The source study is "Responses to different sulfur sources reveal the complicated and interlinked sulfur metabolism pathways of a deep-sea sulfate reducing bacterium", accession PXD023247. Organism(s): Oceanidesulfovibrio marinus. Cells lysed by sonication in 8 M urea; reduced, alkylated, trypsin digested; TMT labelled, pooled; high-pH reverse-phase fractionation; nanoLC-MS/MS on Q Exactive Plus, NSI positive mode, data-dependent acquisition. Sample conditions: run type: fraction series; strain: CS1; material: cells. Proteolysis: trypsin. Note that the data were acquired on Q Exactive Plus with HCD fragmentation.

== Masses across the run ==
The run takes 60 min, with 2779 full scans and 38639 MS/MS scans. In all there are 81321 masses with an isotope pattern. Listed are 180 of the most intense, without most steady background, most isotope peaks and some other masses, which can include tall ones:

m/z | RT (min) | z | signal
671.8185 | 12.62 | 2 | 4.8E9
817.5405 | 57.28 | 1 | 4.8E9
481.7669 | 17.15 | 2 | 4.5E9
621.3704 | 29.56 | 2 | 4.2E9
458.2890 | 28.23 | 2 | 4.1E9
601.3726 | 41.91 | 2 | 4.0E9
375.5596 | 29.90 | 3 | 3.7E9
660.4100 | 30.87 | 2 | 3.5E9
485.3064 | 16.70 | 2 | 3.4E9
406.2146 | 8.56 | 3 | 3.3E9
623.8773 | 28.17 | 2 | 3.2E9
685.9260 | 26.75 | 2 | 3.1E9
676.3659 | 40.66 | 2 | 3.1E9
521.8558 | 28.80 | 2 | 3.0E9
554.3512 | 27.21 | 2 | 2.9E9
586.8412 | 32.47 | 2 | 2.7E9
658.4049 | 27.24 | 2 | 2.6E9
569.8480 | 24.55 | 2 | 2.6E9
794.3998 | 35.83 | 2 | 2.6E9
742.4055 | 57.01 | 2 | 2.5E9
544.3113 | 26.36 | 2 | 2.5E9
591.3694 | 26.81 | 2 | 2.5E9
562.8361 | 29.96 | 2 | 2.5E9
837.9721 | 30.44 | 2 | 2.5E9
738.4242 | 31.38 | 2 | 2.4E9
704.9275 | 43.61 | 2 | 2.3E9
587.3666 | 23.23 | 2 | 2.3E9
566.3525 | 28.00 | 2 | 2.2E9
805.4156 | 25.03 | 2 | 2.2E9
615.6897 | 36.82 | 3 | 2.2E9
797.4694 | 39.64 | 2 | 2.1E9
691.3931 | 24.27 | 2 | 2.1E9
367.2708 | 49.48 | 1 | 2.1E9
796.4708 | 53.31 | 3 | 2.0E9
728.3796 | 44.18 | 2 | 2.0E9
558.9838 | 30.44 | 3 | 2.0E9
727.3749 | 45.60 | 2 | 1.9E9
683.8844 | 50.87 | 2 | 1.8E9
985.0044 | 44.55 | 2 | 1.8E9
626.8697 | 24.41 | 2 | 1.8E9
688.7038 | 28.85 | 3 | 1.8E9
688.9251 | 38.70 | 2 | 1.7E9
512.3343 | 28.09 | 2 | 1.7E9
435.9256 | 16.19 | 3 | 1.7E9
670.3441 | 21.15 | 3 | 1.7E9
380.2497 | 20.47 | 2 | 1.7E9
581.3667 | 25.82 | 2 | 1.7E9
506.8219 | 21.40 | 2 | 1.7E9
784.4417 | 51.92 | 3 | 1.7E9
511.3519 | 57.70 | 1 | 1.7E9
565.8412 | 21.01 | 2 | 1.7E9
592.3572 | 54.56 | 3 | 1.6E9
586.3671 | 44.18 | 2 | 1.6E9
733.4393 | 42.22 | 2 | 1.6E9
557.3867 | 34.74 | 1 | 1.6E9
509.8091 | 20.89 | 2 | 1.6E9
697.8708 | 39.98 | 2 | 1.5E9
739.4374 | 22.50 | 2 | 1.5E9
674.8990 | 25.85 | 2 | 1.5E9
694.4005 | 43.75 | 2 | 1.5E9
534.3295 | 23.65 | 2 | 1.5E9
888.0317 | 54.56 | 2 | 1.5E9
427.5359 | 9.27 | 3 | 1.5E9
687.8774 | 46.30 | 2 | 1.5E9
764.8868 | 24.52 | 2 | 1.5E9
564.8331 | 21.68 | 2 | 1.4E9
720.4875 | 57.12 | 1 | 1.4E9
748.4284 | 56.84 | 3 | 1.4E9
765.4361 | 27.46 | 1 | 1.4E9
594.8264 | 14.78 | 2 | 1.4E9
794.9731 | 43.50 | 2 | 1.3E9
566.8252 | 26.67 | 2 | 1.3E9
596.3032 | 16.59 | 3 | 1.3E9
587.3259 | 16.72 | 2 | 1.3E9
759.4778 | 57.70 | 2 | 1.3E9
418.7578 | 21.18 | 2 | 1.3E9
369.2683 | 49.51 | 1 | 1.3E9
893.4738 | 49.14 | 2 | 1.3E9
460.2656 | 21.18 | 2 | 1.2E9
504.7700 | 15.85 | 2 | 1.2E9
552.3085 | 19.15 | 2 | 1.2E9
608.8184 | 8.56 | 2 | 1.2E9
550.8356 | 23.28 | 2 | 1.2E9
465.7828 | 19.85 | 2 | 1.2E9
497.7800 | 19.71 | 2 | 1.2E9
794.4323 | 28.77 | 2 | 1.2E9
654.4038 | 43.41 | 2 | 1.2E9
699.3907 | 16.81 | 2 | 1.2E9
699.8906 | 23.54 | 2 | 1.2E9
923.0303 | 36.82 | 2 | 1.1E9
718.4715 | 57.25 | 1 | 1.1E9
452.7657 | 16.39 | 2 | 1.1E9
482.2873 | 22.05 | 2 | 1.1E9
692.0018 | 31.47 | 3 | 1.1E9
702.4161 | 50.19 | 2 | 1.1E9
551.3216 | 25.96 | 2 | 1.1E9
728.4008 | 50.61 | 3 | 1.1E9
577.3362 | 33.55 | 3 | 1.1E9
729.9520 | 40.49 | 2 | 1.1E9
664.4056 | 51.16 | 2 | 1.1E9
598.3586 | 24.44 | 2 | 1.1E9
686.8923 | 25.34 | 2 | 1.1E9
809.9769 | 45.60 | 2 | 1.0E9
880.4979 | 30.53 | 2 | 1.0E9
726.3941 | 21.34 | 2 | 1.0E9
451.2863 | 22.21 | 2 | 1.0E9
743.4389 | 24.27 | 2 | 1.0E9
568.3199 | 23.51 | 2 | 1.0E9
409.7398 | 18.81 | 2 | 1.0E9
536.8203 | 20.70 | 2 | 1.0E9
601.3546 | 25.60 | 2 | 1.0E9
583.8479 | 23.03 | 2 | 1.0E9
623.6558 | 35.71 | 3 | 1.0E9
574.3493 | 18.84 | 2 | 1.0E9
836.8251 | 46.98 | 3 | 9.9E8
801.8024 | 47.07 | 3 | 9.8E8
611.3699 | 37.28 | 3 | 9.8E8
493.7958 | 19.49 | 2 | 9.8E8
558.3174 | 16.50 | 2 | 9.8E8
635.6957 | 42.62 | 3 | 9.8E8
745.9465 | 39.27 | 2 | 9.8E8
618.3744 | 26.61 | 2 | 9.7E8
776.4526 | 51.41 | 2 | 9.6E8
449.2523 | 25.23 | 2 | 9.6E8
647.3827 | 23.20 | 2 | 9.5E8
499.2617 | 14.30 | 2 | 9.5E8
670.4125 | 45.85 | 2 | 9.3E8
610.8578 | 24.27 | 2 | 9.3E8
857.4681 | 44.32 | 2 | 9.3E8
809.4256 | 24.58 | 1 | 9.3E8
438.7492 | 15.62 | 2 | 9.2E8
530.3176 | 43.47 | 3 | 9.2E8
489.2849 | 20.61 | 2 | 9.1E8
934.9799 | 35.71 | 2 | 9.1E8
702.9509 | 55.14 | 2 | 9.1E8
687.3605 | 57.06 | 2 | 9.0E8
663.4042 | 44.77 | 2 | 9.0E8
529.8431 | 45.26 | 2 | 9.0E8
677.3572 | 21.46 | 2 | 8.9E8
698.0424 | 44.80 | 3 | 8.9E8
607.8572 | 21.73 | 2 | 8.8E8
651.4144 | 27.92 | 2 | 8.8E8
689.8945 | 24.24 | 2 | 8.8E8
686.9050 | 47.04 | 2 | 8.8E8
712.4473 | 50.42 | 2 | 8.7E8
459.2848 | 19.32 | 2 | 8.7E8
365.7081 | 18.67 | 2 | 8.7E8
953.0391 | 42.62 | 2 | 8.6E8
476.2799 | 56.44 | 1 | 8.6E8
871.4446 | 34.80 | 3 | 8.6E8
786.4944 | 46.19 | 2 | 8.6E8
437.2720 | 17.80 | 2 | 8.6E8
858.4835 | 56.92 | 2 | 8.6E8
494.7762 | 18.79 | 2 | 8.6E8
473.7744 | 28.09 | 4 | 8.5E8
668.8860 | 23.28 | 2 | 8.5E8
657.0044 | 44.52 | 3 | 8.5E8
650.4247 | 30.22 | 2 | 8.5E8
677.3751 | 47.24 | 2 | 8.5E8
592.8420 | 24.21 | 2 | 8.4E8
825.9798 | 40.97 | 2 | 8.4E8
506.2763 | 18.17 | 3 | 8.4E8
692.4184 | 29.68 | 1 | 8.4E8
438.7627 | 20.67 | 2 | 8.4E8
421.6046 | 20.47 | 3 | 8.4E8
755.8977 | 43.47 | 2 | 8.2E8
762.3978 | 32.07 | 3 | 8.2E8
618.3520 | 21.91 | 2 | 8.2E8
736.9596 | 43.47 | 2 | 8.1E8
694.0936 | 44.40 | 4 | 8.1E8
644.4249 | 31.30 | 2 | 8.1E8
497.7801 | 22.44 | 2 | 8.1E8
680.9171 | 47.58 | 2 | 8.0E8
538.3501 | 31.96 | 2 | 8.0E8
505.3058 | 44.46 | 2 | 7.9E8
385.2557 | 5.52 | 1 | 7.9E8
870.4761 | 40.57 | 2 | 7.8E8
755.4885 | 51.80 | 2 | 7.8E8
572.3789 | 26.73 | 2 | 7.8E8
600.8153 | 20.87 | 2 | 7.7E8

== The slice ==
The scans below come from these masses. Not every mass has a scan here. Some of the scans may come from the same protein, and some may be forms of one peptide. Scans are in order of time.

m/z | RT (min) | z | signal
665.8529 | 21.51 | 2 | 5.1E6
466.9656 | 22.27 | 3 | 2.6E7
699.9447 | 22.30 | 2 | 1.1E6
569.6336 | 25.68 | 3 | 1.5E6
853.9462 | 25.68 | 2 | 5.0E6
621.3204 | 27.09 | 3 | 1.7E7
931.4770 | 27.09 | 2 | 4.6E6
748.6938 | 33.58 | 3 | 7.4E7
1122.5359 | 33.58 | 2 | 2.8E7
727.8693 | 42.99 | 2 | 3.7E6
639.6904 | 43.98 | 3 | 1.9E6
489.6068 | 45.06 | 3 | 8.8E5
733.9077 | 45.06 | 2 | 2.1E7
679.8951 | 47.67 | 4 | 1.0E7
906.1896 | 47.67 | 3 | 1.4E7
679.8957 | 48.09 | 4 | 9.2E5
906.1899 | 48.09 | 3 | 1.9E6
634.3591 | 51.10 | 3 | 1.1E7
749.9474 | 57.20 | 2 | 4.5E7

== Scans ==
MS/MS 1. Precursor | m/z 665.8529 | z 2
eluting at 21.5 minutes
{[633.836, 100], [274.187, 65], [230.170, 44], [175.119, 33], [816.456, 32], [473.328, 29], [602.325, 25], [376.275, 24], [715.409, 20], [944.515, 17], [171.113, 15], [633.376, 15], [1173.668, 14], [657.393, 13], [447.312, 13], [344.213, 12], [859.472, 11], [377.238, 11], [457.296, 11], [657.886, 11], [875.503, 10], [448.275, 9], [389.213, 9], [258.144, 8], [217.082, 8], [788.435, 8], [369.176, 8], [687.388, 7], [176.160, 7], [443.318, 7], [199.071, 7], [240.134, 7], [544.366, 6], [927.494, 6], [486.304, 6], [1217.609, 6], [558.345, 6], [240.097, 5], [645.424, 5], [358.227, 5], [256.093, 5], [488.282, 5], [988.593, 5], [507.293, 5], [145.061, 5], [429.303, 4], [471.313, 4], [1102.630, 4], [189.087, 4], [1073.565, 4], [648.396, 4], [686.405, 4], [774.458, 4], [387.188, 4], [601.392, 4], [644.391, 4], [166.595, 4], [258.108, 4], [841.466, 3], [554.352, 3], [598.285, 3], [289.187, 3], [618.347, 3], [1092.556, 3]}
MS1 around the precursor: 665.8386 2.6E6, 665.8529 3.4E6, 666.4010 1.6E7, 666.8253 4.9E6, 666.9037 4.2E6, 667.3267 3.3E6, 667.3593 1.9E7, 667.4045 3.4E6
Ions assigned: 175.12: y1 +R | 274.19: y2 +V | 389.21: y3 +D | 488.28: y4 +V | 602.33: y5 +N | 715.41: y6 +I | 816.46: y7 +T | 944.52: y8 +Q | 1073.57: y9 +E | 1217.61: y11 +GS | 171.11: b2 +LG | 258.14: b3 +S | 387.19: b4 +E | 927.49: y8-NH3 | 240.13: b3-H2O | 369.18: b4-H2O | 598.29: b6-H2O
Ranking: {"LGSEQTINVDVR": "very high, 99%"}
Protein: GAF domain-containing protein (DQK91_13385, A0A6P1ZES4)

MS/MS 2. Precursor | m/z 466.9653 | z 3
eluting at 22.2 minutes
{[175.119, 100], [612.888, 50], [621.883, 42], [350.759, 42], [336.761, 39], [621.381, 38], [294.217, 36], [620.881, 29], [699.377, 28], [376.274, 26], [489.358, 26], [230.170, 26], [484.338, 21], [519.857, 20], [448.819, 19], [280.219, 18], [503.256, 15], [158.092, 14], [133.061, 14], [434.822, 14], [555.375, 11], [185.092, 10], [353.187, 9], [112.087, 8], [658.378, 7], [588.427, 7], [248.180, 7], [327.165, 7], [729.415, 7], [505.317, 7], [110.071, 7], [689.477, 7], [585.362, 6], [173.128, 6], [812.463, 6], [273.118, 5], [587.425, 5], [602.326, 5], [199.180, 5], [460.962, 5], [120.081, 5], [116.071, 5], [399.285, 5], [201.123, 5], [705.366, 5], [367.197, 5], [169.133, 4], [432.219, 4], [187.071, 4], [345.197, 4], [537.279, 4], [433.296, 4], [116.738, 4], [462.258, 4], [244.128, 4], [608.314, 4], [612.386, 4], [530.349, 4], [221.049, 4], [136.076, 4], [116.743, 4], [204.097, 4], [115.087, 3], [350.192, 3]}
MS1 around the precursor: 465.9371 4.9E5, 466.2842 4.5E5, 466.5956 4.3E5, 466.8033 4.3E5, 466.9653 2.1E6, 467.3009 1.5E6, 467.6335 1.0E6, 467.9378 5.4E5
Ions assigned: 175.12: y1 +R | 432.22: y4 +AAD | 503.26: y5 +A | 602.33: y6 +V | 699.38: y7 +P | 350.19: y7++ | 812.46: y8 +L | 587.43: b1 +[+229.1629]-K[+229.1629] | 294.22: b1++ | 350.76: b2++ +L | 399.29: b3++ +P | 448.82: b4++ +V | 484.34: b5++ +A | 519.86: b6++ +A | 555.38: b7++ +A | 612.89: b8++ +D | 158.09: y1-NH3 | 273.12: y2-NH3 | 460.96: precursor-H2O+++ | 187.07: internal-AD | 112.09: immonium R-NH3 | 230.17: tag ion
Ranking: {"[+229.1629]-K[+229.1629]LPVAAADR": "very high, 99%"}
Protein: Methionine synthase (E8L03_04845, A0ABX6NCH0)

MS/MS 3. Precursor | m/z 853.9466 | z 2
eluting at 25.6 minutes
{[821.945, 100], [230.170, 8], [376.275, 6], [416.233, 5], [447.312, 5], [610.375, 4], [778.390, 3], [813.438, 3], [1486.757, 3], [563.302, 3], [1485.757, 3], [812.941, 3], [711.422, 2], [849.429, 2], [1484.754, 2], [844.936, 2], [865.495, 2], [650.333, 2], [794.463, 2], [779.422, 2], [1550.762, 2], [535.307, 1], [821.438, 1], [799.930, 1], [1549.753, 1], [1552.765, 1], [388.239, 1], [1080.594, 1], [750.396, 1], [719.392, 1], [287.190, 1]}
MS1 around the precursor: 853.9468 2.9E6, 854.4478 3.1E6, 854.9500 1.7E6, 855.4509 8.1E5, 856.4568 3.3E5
Ions assigned: 376.28: y1 +K[+229.1629] | 447.31: y2 +A | 610.38: y3 +Y | 711.42: y4 +T | 287.19: b1 +[+229.1629]-G | 416.23: b2 +E | 563.30: b3 +F | 650.33: b4 +S | 778.39: b5 +Q | 849.43: b6 +A | 794.46: y5-CH4SO | 865.50: y6-CH4SO | 388.24: a2 | 535.31: a3 | 750.40: a5 | 821.44: a6 | 821.95: precursor-CH4SO++ | 844.94: precursor-H2O++ | 230.17: tag ion
Ranking: {"[+229.1629]-GEFSQAM[+15.9949]TYAK[+229.1629]": "very high, 99%"}
Protein: Methionine synthase (E8L03_04845, A0ABX6NCH0)

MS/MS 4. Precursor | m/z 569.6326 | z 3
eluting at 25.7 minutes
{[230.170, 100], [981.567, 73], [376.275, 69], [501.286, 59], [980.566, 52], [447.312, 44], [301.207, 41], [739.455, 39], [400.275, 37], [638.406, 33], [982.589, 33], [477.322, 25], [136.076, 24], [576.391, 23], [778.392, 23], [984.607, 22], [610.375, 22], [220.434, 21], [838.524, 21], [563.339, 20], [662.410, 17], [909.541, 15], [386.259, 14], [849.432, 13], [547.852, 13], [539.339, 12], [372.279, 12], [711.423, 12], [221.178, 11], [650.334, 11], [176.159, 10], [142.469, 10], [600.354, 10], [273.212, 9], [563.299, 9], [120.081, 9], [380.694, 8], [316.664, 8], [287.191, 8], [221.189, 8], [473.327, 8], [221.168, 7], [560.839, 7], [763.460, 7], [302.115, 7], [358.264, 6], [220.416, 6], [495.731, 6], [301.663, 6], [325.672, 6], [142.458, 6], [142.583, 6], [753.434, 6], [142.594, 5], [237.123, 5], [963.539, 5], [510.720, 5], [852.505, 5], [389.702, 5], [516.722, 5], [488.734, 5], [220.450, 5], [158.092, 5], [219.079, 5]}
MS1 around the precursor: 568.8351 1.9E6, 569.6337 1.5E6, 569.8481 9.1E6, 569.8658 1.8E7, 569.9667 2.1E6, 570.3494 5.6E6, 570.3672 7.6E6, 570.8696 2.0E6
The same neutral mass as scan 3, at another charge and at about the same time. The peaks in common include scan 3's b3, b4, b5, b6, y1, y2, y3 and y4.
Ions assigned: 376.28: y1 +K[+229.1629] | 447.31: y2 +A | 610.38: y3 +Y | 711.42: y4 +T | 287.19: b1 +[+229.1629]-G | 563.30: b3 +EF | 650.33: b4 +S | 778.39: b5 +Q | 849.43: b6 +A | 358.26: y1-H2O | 120.08: immonium F | 136.08: immonium Y | 230.17: tag ion
Ranking: {"[+229.1629]-GEFSQAM[+15.9949]TYAK[+229.1629]": "very high, 99%"}
Protein: Methionine synthase (E8L03_04845, A0ABX6NCH0)

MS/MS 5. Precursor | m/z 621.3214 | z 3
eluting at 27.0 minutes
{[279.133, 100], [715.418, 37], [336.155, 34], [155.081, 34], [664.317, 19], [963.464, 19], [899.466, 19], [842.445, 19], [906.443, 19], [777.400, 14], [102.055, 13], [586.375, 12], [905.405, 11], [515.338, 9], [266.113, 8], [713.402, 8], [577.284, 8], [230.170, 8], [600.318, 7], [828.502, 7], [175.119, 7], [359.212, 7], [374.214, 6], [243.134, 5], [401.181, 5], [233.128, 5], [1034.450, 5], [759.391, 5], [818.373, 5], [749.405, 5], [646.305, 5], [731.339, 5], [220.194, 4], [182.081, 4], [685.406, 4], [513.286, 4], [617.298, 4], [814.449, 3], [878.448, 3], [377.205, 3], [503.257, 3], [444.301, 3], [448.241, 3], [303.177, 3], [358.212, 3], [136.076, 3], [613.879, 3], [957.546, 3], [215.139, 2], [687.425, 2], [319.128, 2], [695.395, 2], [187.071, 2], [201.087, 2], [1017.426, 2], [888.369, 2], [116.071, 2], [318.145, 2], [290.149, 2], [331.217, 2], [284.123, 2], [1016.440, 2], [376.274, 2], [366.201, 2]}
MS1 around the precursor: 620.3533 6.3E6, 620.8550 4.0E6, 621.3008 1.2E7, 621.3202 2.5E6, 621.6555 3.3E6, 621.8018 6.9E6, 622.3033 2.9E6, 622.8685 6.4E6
Ions assigned: 175.12: y1 +R | 303.18: y2 +Q | 374.21: y3 +A | 503.26: y4 +E | 617.30: y5 +N | 731.34: y6 +N | 818.37: y7 +S | 905.41: y8 +S | 1034.45: y9 +E | 331.22: b1 +[+229.1629]-T | 444.30: b2 +L | 515.34: b3 +A | 586.38: b4 +A | 715.42: b5 +E | 828.50: b6 +L | 957.55: b7 +E | 401.18: y7-NH3++ | 1016.44: y9-H2O | 1017.43: y9-NH3 | 687.43: a5 | 102.06: immonium E | 230.17: tag ion
Ranking: {"[+229.1629]-TLAAELESSNNEAQR": "very high, 99%"}
Protein: histidine kinase (E8L03_08725, A0ABX6NG36)

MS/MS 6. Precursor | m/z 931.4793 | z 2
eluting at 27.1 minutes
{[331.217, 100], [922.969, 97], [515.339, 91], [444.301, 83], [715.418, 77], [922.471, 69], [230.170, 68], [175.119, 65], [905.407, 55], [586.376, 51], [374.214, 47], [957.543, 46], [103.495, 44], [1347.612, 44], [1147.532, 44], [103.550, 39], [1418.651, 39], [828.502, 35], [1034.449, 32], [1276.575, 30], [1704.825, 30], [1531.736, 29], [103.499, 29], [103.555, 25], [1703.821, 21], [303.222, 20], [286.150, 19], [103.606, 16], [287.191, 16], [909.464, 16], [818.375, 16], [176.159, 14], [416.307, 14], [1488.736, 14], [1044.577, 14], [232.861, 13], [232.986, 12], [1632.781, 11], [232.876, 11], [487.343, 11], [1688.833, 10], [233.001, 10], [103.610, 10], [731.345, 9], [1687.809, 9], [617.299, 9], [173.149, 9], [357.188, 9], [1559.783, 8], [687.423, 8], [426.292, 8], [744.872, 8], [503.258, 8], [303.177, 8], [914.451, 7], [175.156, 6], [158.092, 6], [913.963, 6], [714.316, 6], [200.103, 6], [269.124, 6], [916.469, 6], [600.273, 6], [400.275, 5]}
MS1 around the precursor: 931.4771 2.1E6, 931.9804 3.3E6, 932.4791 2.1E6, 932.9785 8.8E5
Same neutral mass as scan 5, at another charge and at about the same time. Shared peaks include scan 5's y2, y3, y4, y5, y6, y7, y8 and y9.
Ions assigned: 175.12: y1 +R | 303.18: y2 +Q | 374.21: y3 +A | 503.26: y4 +E | 617.30: y5 +N | 731.35: y6 +N | 818.38: y7 +S | 905.41: y8 +S | 1034.45: y9 +E | 1147.53: y10 +L | 1276.58: y11 +E | 1347.61: y12 +A | 1418.65: y13 +A | 1531.74: y14 +L | 331.22: b1 +[+229.1629]-T | 444.30: b2 +L | 515.34: b3 +A | 586.38: b4 +A | 715.42: b5 +E | 828.50: b6 +L | 957.54: b7 +E | 1044.58: b8 +S | 1488.74: b12 | 1559.78: b13 +A | 158.09: y1-NH3 | 286.15: y2-NH3 | 357.19: y3-NH3 | 600.27: y5-NH3 | 714.32: y6-NH3 | 426.29: b2-H2O | 303.22: a1 | 416.31: a2 | 487.34: a3 | 687.42: a5 | 922.47: precursor-H2O++ | 922.97: precursor-NH3++ | 200.10: internal-AQ | 230.17: tag ion
Ranking: {"[+229.1629]-TLAAELESSNNEAQR": "very high, 99%"}
Protein: histidine kinase (E8L03_08725, A0ABX6NG36)

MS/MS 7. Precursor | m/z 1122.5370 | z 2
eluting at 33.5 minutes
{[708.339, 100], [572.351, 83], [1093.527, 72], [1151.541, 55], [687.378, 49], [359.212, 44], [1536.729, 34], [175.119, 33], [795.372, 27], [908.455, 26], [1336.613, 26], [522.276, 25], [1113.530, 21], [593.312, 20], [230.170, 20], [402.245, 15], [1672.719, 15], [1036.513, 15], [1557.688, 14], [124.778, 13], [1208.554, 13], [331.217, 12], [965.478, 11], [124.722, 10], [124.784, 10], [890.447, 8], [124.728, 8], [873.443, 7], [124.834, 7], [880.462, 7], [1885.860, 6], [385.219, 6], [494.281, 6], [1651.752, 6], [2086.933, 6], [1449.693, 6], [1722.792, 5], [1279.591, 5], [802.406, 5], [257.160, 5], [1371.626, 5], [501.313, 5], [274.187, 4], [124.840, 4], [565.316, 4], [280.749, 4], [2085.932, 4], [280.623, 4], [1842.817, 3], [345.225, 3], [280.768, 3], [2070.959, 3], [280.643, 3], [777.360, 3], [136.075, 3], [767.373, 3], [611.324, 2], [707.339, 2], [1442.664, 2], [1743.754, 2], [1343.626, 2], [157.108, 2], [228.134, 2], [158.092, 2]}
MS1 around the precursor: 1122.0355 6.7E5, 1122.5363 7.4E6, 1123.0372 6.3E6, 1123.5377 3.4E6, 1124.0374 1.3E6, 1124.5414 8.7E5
Ions assigned: 175.12: y1 +R | 274.19: y2 +V | 345.23: y3 +A | 402.25: y4 +G | 501.31: y5 +V | 572.35: y6 +A | 687.38: y7 +D | 802.41: y8 +D | 873.44: y9 +A | 1093.53: y11 +GY | 1279.59: y13 +AD | 1336.61: y14 +G | 1449.69: y15 +I | 1536.73: y16 +S | 1651.75: y17 +D | 1722.79: y18 +A | 1885.86: y19 +Y | 359.21: b1 +[+229.1629]-E | 522.28: b2 +Y | 593.31: b3 +A | 708.34: b4 +D | 795.37: b5 +S | 908.46: b6 +I | 965.48: b7 +G | 1036.51: b8 +A | 1151.54: b9 +D | 1208.55: b10 +G | 1371.63: b11 +Y | 1442.66: b12 +A | 1557.69: b13 +D | 1672.72: b14 +D | 1743.75: b15 +A | 1842.82: b16 +V | 157.11: y1-H2O | 158.09: y1-NH3 | 257.16: y2-NH3 | 385.22: y4-NH3 | 777.36: b5-H2O | 890.45: b6-H2O | 331.22: a1 | 494.28: a2 | 565.32: a3 | 767.37: a5 | 880.46: a6 | 1343.63: a11 | 1113.53: precursor-H2O++ | 228.13: internal-AVG | 136.08: immonium Y | 230.17: tag ion
Ranking: {"[+229.1629]-EYADSIGADGYADDAVGAVR": "very high, 99%"}
Protein: Methionine synthase (E8L03_04845, A0ABX6NCH0)

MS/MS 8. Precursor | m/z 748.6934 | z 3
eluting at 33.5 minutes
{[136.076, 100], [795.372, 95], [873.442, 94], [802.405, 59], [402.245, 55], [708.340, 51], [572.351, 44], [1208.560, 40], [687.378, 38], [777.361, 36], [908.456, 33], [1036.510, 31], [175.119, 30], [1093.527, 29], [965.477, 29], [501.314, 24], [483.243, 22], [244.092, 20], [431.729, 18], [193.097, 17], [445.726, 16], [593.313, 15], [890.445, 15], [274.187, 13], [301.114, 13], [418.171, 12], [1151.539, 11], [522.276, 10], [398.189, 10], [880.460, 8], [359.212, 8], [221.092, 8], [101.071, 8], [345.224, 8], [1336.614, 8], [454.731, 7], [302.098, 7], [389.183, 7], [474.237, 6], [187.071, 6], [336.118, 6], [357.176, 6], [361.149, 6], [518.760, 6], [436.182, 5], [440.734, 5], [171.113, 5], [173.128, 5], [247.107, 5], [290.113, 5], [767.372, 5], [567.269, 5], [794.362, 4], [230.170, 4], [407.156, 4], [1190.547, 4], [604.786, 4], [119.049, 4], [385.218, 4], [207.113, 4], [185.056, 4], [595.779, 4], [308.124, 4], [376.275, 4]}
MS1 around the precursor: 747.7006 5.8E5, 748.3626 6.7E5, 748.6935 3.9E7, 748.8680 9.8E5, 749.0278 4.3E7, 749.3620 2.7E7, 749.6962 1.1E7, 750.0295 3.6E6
Same neutral mass as scan 7, at another charge and at about the same time. The peaks in common include scan 7's y4, y5, y6, y7, y8, y9, y11 and y14.
Ions assigned: 175.12: y1 +R | 274.19: y2 +V | 345.22: y3 +A | 402.25: y4 +G | 501.31: y5 +V | 572.35: y6 +A | 687.38: y7 +D | 802.41: y8 +D | 873.44: y9 +A | 518.76: y10++ +Y | 1093.53: y11 +G | 604.79: y12++ +D | 1336.61: y14 +GA | 359.21: b1 +[+229.1629]-E | 522.28: b2 +Y | 593.31: b3 +A | 708.34: b4 +D | 795.37: b5 +S | 908.46: b6 +I | 965.48: b7 +G | 1036.51: b8 +A | 1151.54: b9 +D | 1208.56: b10 +G | 385.22: y4-NH3 | 595.78: y12-H2O++ | 777.36: b5-H2O | 890.45: b6-H2O | 1190.55: b10-H2O | 767.37: a5 | 880.46: a6 | 171.11: internal-IG | 187.07: internal-AD | 193.10: internal-GY-CO | 221.09: internal-GY | 244.09: internal-GAD | 301.11: internal-GADG | 302.10: internal-ADD | 336.12: internal-DGY | 357.18: internal-IGAD | 407.16: internal-ADGY | 136.08: immonium Y | 230.17: tag ion
Ranking: {"[+229.1629]-EYADSIGADGYADDAVGAVR": "very high, 99%"}
Protein: Methionine synthase (E8L03_04845, A0ABX6NCH0)

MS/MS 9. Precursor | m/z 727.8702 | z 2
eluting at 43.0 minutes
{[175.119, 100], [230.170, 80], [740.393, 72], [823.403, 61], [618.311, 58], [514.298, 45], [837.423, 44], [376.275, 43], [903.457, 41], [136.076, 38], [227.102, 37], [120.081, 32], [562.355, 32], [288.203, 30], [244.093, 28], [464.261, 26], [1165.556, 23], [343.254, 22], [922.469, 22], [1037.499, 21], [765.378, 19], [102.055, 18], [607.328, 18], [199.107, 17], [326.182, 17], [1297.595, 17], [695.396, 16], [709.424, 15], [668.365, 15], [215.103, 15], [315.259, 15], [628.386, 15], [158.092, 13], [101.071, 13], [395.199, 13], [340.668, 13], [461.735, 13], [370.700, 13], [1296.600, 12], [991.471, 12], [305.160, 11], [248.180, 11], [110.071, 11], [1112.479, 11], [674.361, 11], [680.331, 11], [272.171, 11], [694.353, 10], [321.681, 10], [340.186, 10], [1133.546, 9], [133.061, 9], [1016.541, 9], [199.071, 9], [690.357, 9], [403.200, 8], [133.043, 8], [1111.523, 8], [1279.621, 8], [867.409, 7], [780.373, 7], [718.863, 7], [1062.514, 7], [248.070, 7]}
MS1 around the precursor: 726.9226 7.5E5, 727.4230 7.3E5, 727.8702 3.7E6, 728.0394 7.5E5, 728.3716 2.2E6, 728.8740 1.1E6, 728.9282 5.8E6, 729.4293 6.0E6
Ions assigned: 175.12: y1 +R | 464.26: y4 +AAF | 690.36: y6 +PE | 837.42: y7 +F | 1112.48: y9 +C[+57.0215]D | 343.25: b1 +[+229.1629]-L | 618.31: b3 +C[+57.0215]D | 765.38: b4 +F | 991.47: b6 +PE | 1062.51: b7 +A | 1133.55: b8 +A | 158.09: y1-NH3 | 305.16: y2-NH3 | 315.26: a1 | 718.86: precursor-H2O++ | 102.06: immonium E | 120.08: immonium F | 133.04: immonium C(cam) | 230.17: tag ion
Ranking: {"[+229.1629]-LC[+57.0215]DFPEAAFR": "very high, 99%"}
Protein: Alpha/beta hydrolase (DQK91_11325, A0A6P1ZKB0)
Likely also present: [+229.1629]-TFESEVDQIYPEPEIR (3+), giving 288.20: y2 | 514.30: y4 | 607.33: b3 | 740.39: y6 | 823.40: b5 | 903.46: y7 | 922.47: b6 | 1016.54: y8 | 1037.50: b7 | 1165.56: b8

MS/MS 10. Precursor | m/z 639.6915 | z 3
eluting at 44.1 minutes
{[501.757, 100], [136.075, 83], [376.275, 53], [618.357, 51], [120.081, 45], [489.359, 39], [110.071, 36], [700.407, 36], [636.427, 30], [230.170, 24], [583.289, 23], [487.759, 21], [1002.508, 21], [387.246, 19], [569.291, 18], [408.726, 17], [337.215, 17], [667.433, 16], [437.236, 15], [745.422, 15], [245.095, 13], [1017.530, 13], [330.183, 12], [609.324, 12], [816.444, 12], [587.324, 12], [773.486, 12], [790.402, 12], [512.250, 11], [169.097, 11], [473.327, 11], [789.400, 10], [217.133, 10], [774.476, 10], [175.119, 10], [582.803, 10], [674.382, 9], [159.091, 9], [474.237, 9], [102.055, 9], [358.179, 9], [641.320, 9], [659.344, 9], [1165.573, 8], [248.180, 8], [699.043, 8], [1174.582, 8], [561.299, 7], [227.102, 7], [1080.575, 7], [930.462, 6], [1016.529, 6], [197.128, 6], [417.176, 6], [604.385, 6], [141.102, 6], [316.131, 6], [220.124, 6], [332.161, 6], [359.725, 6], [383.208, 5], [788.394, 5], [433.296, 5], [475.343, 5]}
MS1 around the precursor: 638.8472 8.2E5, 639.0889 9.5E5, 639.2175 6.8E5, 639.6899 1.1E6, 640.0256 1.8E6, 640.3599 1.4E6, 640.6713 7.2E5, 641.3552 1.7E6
Ions assigned: 376.28: y1 +K[+229.1629] | 489.36: y2 +L | 636.43: y3 +F | 773.49: y4 +H | 387.25: y4++ | 609.32: y8++ | 474.24: b2 +[+229.1629]-ED | 587.32: b3 +I | 700.41: b4 +L | 641.32: b9++ | 1080.58: b8-CH4SO | 618.36: precursor-CH4SO+++ | 316.13: internal-PM[+15.9949]A | 358.18: internal-LPM[+15.9949] | 102.06: immonium E | 110.07: immonium H | 120.08: immonium F | 230.17: tag ion
Ranking: {"[+229.1629]-EDILPM[+15.9949]AEHFLK[+229.1629]": "very high, 99%"}
Protein: GAF domain-containing protein (DQK91_13385, A0A6P1ZES4)

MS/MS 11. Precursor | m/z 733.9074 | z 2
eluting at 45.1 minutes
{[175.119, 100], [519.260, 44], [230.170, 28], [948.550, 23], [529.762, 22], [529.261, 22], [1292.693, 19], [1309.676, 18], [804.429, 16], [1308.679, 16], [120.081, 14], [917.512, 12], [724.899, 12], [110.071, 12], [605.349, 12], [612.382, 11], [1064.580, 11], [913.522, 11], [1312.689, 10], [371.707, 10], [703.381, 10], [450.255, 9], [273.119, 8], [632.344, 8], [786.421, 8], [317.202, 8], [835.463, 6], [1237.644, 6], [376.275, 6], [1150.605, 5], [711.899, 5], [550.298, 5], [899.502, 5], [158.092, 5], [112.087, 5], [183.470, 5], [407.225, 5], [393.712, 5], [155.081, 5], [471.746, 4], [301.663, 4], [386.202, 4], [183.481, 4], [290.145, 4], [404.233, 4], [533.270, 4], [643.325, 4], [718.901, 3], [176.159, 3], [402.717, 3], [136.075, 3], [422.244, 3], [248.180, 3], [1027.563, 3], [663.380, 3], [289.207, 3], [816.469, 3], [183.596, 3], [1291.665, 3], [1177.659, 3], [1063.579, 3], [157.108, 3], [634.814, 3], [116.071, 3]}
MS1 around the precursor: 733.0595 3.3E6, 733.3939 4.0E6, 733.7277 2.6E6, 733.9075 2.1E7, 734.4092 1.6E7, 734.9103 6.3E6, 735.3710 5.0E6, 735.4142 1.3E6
Ions assigned: 175.12: y1 +R | 290.15: y2 +D | 550.30: y4 +FI | 663.38: y5 +I | 835.46: y7 +AT | 948.55: y8 +I | 1063.58: y9 +D | 1150.61: y10 +S | 317.20: b1 +[+229.1629]-S | 404.23: b2 +S | 519.26: b3 +D | 632.34: b4 +I | 703.38: b5 +A | 804.43: b6 +T | 917.51: b7 +I | 1064.58: b8 +F | 1177.66: b9 +I | 1292.69: b10 +D | 157.11: y1-H2O | 158.09: y1-NH3 | 273.12: y2-NH3 | 386.20: y3-NH3 | 533.27: y4-NH3 | 786.42: b6-H2O | 899.50: b7-H2O | 289.21: a1 | 724.90: precursor-H2O++ | 112.09: immonium R-NH3 | 120.08: immonium F | 230.17: tag ion
Ranking: {"[+229.1629]-SSDIATIFIDR": "very high, 99%"}
Protein: histidine kinase (E8L03_08725, A0ABX6NG36)
Likely also present: [+229.1629]-FIDHAEDLNPGFPVVAAR (3+), giving 605.35: b3 | 612.38: y6 | 816.47: y8 | 913.52: y9 | 1027.56: y10

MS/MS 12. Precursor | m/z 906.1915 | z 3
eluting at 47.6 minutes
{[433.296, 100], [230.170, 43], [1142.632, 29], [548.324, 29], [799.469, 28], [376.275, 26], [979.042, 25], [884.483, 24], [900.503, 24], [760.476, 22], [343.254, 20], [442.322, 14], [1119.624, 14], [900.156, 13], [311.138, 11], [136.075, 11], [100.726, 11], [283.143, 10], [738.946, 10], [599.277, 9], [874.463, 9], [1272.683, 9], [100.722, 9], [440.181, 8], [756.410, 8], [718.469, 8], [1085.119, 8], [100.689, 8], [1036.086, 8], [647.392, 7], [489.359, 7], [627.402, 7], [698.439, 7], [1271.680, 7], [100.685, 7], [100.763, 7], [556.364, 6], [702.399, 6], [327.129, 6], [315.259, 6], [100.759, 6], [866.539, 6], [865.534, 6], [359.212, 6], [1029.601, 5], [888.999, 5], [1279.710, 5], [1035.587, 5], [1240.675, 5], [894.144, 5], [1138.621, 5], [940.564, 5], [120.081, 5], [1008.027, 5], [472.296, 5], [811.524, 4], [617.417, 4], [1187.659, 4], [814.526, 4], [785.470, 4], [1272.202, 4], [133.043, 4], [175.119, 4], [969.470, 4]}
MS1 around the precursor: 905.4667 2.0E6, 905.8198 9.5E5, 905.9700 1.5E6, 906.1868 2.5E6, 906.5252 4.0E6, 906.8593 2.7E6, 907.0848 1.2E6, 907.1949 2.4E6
Ions assigned: 376.28: y1 +K[+229.1629] | 433.30: y2 +G | 548.32: y3 +N[+0.9840] | 647.39: y4 +V | 760.48: y5 +I | 1119.62: y8 +PFD | 738.95: y9++ +K[+229.1629] | 889.00: y12++ +NGE | 1187.66: y18++ | 343.25: b1 +[+229.1629]-L | 442.32: b2 +V | 556.36: b3 +N | 627.40: b4 +A | 698.44: b5 +A | 811.52: b6 +L | 940.56: b7 +E | 1240.68: b10 +NGE | 799.47: b11++ +K[+229.1629] | 979.04: b14++ +PFD | 1035.59: b15++ +I | 1085.12: b16++ +V | 1142.63: b17++ +N[+0.9840] | 315.26: a1 | 900.50: precursor-NH3+++ | 120.08: immonium F | 230.17: tag ion | 1036.09: b15++ M+1
Ranking: {"[+229.1629]-LVNAALENGEK[+229.1629]PFDIVN[+0.9840]GK[+229.1629]": "very high, 99%"}
Protein: Methionine synthase (E8L03_04845, A0ABX6NCH0)

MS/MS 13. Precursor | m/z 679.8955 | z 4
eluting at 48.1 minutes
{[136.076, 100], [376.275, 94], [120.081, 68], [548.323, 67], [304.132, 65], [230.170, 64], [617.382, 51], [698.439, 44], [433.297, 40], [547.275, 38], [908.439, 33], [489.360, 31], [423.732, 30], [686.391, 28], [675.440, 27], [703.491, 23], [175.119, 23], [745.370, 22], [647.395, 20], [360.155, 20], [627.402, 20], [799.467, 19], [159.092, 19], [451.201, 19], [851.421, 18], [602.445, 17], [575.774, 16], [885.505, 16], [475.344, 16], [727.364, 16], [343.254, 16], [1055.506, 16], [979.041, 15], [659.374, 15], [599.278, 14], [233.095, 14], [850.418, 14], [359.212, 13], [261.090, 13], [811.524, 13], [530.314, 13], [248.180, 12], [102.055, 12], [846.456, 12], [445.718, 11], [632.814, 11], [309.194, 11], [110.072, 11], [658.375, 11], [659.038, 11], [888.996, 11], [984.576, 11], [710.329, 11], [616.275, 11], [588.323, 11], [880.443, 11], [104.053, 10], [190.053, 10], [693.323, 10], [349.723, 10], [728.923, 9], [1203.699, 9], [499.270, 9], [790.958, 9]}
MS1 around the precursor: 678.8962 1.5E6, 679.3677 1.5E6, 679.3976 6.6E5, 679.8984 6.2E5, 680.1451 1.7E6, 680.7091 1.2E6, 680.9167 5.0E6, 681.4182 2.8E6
Same neutral mass as scan 12, in a different charge state. The peaks in common include that scan's b6, b11++, b14++, y1, y2, y3, y4 and y12++.
Ions assigned: 376.28: y1 +K[+229.1629] | 433.30: y2 +G | 548.32: y3 +N[+0.9840] | 647.40: y4 +V | 889.00: y12++ | 343.25: b1 +[+229.1629]-L | 627.40: b4 +VNA | 698.44: b5 +A | 811.52: b6 +L | 799.47: b11++ | 979.04: b14++ +PFD | 530.31: y3-H2O | 790.96: b11-NH3++ | 360.16: internal-PFD | 658.38: internal-NGEK[+229.1629] | 102.06: immonium E | 120.08: immonium F | 230.17: tag ion
Ranking: {"[+229.1629]-LVNAALENGEK[+229.1629]PFDIVN[+0.9840]GK[+229.1629]": "very high, 99%"}
Protein: Methionine synthase (E8L03_04845, A0ABX6NCH0)

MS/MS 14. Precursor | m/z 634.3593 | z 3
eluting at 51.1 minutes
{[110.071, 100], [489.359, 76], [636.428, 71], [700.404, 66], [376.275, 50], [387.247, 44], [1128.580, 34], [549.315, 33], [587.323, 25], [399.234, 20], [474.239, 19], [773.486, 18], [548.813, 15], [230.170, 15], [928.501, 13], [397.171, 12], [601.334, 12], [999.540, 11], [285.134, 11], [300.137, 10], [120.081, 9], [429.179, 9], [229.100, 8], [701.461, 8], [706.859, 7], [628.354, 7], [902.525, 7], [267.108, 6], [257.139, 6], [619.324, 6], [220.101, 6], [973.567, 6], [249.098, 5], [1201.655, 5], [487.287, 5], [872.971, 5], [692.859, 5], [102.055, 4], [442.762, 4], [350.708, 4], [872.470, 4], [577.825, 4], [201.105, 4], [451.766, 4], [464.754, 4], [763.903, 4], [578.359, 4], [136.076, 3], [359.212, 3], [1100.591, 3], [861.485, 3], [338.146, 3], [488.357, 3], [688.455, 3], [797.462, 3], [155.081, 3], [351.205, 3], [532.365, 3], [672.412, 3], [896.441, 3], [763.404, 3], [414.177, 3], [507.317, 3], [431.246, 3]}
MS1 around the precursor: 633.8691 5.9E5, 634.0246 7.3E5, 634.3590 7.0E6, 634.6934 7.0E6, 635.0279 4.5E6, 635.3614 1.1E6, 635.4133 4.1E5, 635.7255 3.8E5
Compared with scan 10, this peptide measures about 16.00 Da lighter. The peaks in common include that scan's b2, b3, b4, y1, y2, y3, y4 and y4++. Moved by the same mass, divided by the ion's charge: scan 10's y8++ to 601.33.
Ions assigned: 376.28: y1 +K[+229.1629] | 489.36: y2 +L | 636.43: y3 +F | 773.49: y4 +H | 387.25: y4++ | 902.53: y5 +E | 451.77: y5++ | 973.57: y6 +A | 487.29: y6++ | 1201.66: y8 +PM | 601.33: y8++ | 359.21: b1 +[+229.1629]-E | 474.24: b2 +D | 587.32: b3 +I | 700.40: b4 +L | 797.46: b5 +P | 928.50: b6 +M | 999.54: b7 +A | 1128.58: b8 +E | 706.86: b10++ +HF | 763.40: b11++ +L | 442.76: y5-H2O++ | 672.41: a4 | 1100.59: a8 | 628.35: precursor-H2O+++ | 201.11: internal-PM-CO | 229.10: internal-PM | 249.10: internal-EH-H2O | 257.14: internal-HF-CO | 267.11: internal-EH | 285.13: internal-HF | 300.14: internal-PMA | 338.15: internal-AEH | 414.18: internal-EHF | 429.18: internal-PMAE | 102.06: immonium E | 110.07: immonium H | 120.08: immonium F | 230.17: tag ion | 763.90: b11++ M+1
Ranking: {"[+229.1629]-EDILPMAEHFLK[+229.1629]": "very high, 99%"}
Protein: GAF domain-containing protein (DQK91_13385, A0A6P1ZES4)

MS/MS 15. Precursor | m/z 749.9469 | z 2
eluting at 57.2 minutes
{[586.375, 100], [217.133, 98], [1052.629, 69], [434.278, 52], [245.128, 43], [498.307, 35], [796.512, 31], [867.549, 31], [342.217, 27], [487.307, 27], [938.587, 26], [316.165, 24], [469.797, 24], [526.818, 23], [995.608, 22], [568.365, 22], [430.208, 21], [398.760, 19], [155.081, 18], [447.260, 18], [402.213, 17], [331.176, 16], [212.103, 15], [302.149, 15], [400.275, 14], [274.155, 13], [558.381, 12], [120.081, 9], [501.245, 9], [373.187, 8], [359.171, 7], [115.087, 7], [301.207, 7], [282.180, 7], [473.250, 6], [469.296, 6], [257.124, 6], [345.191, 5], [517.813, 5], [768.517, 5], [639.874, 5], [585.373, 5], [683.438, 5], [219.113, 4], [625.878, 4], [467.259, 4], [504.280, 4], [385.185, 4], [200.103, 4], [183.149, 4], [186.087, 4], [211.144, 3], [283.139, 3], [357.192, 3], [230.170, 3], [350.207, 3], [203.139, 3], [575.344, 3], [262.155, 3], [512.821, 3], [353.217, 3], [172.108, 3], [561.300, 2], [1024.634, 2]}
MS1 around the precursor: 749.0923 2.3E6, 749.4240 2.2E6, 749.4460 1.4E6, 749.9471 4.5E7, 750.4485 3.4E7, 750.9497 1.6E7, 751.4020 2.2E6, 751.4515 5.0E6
Ions assigned: 203.14: y2 +AL | 350.21: y3 +F | 447.26: y4 +P | 504.28: y5 +G | 561.30: y6 +G | 301.21: b1 +[+229.1629]-A | 400.28: b2 +V | 487.31: b3 +S | 586.38: b4 +V | 796.51: b6 +PI | 867.55: b7 +A | 938.59: b8 +A | 995.61: b9 +G | 1052.63: b10 +G | 469.30: b3-H2O | 568.37: b4-H2O | 558.38: a4 | 768.52: a6 | 1024.63: a10 | 186.09: internal-AGG | 200.10: internal-AAG | 212.10: internal-GGP | 257.12: internal-AAGG | 282.18: internal-PIA | 283.14: internal-AGGP | 302.15: internal-GPF | 316.17: internal-PFA | 353.22: internal-PIAA | 359.17: internal-GGPF | 373.19: internal-GPFA | 467.26: internal-PIAAGG | 120.08: immonium F | 230.17: tag ion
Ranking: {"[+229.1629]-AVSVPIAAGGPFAL": "very high, 99%"}
Protein: Methionine synthase (E8L03_04845, A0ABX6NCH0)

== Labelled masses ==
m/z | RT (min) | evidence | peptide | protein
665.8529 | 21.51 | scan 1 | LGSEQTINVDVR | GAF domain-containing protein (A0A6P1ZES4)
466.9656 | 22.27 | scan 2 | [+229.1629]-K[+229.1629]LPVAAADR | Methionine synthase (A0ABX6NCH0)
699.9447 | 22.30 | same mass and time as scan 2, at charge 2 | [+229.1629]-K[+229.1629]LPVAAADR | Methionine synthase (A0ABX6NCH0)
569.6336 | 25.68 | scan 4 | [+229.1629]-GEFSQAM[+15.9949]TYAK[+229.1629] | Methionine synthase (A0ABX6NCH0)
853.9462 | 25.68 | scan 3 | [+229.1629]-GEFSQAM[+15.9949]TYAK[+229.1629] | Methionine synthase (A0ABX6NCH0)
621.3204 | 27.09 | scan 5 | [+229.1629]-TLAAELESSNNEAQR | histidine kinase (A0ABX6NG36)
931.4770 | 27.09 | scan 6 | [+229.1629]-TLAAELESSNNEAQR | histidine kinase (A0ABX6NG36)
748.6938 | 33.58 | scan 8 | [+229.1629]-EYADSIGADGYADDAVGAVR | Methionine synthase (A0ABX6NCH0)
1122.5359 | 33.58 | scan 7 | [+229.1629]-EYADSIGADGYADDAVGAVR | Methionine synthase (A0ABX6NCH0)
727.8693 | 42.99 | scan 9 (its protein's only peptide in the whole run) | [+229.1629]-LC[+57.0215]DFPEAAFR | Alpha/beta hydrolase (A0A6P1ZKB0) (rests on one peptide)
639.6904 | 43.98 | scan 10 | [+229.1629]-EDILPM[+15.9949]AEHFLK[+229.1629] | GAF domain-containing protein (A0A6P1ZES4)
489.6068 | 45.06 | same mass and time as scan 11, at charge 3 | [+229.1629]-SSDIATIFIDR | histidine kinase (A0ABX6NG36)
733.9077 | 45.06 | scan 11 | [+229.1629]-SSDIATIFIDR | histidine kinase (A0ABX6NG36)
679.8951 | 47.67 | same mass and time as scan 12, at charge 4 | [+229.1629]-LVNAALENGEK[+229.1629]PFDIVN[+0.9840]GK[+229.1629] | Methionine synthase (A0ABX6NCH0)
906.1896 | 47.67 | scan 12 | [+229.1629]-LVNAALENGEK[+229.1629]PFDIVN[+0.9840]GK[+229.1629] | Methionine synthase (A0ABX6NCH0)
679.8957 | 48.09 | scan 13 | [+229.1629]-LVNAALENGEK[+229.1629]PFDIVN[+0.9840]GK[+229.1629] | Methionine synthase (A0ABX6NCH0)
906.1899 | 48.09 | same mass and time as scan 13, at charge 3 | [+229.1629]-LVNAALENGEK[+229.1629]PFDIVN[+0.9840]GK[+229.1629] | Methionine synthase (A0ABX6NCH0)
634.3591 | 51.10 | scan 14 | [+229.1629]-EDILPMAEHFLK[+229.1629] | GAF domain-containing protein (A0A6P1ZES4)
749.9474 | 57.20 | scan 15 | [+229.1629]-AVSVPIAAGGPFAL | Methionine synthase (A0ABX6NCH0)

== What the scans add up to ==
- Scans 1, 10 and 14: 2 peptides of GAF domain-containing protein (DQK91_13385, A0A6P1ZES4). These scans cover residues 332-343 and 384-395 of its 526 residues.
- Scans 2, 3, 4, 7, 8, 12, 13 and 15: 5 peptides of Methionine synthase (E8L03_04845, A0ABX6NCH0). These scans cover residues 288-301, 321-331, 427-435, 599-617 and 760-779 of its 791 residues.
- Scans 5, 6 and 11: 2 peptides of histidine kinase (E8L03_08725, A0ABX6NG36). These scans cover residues 729-739 and 1104-1118 of its 1629 residues.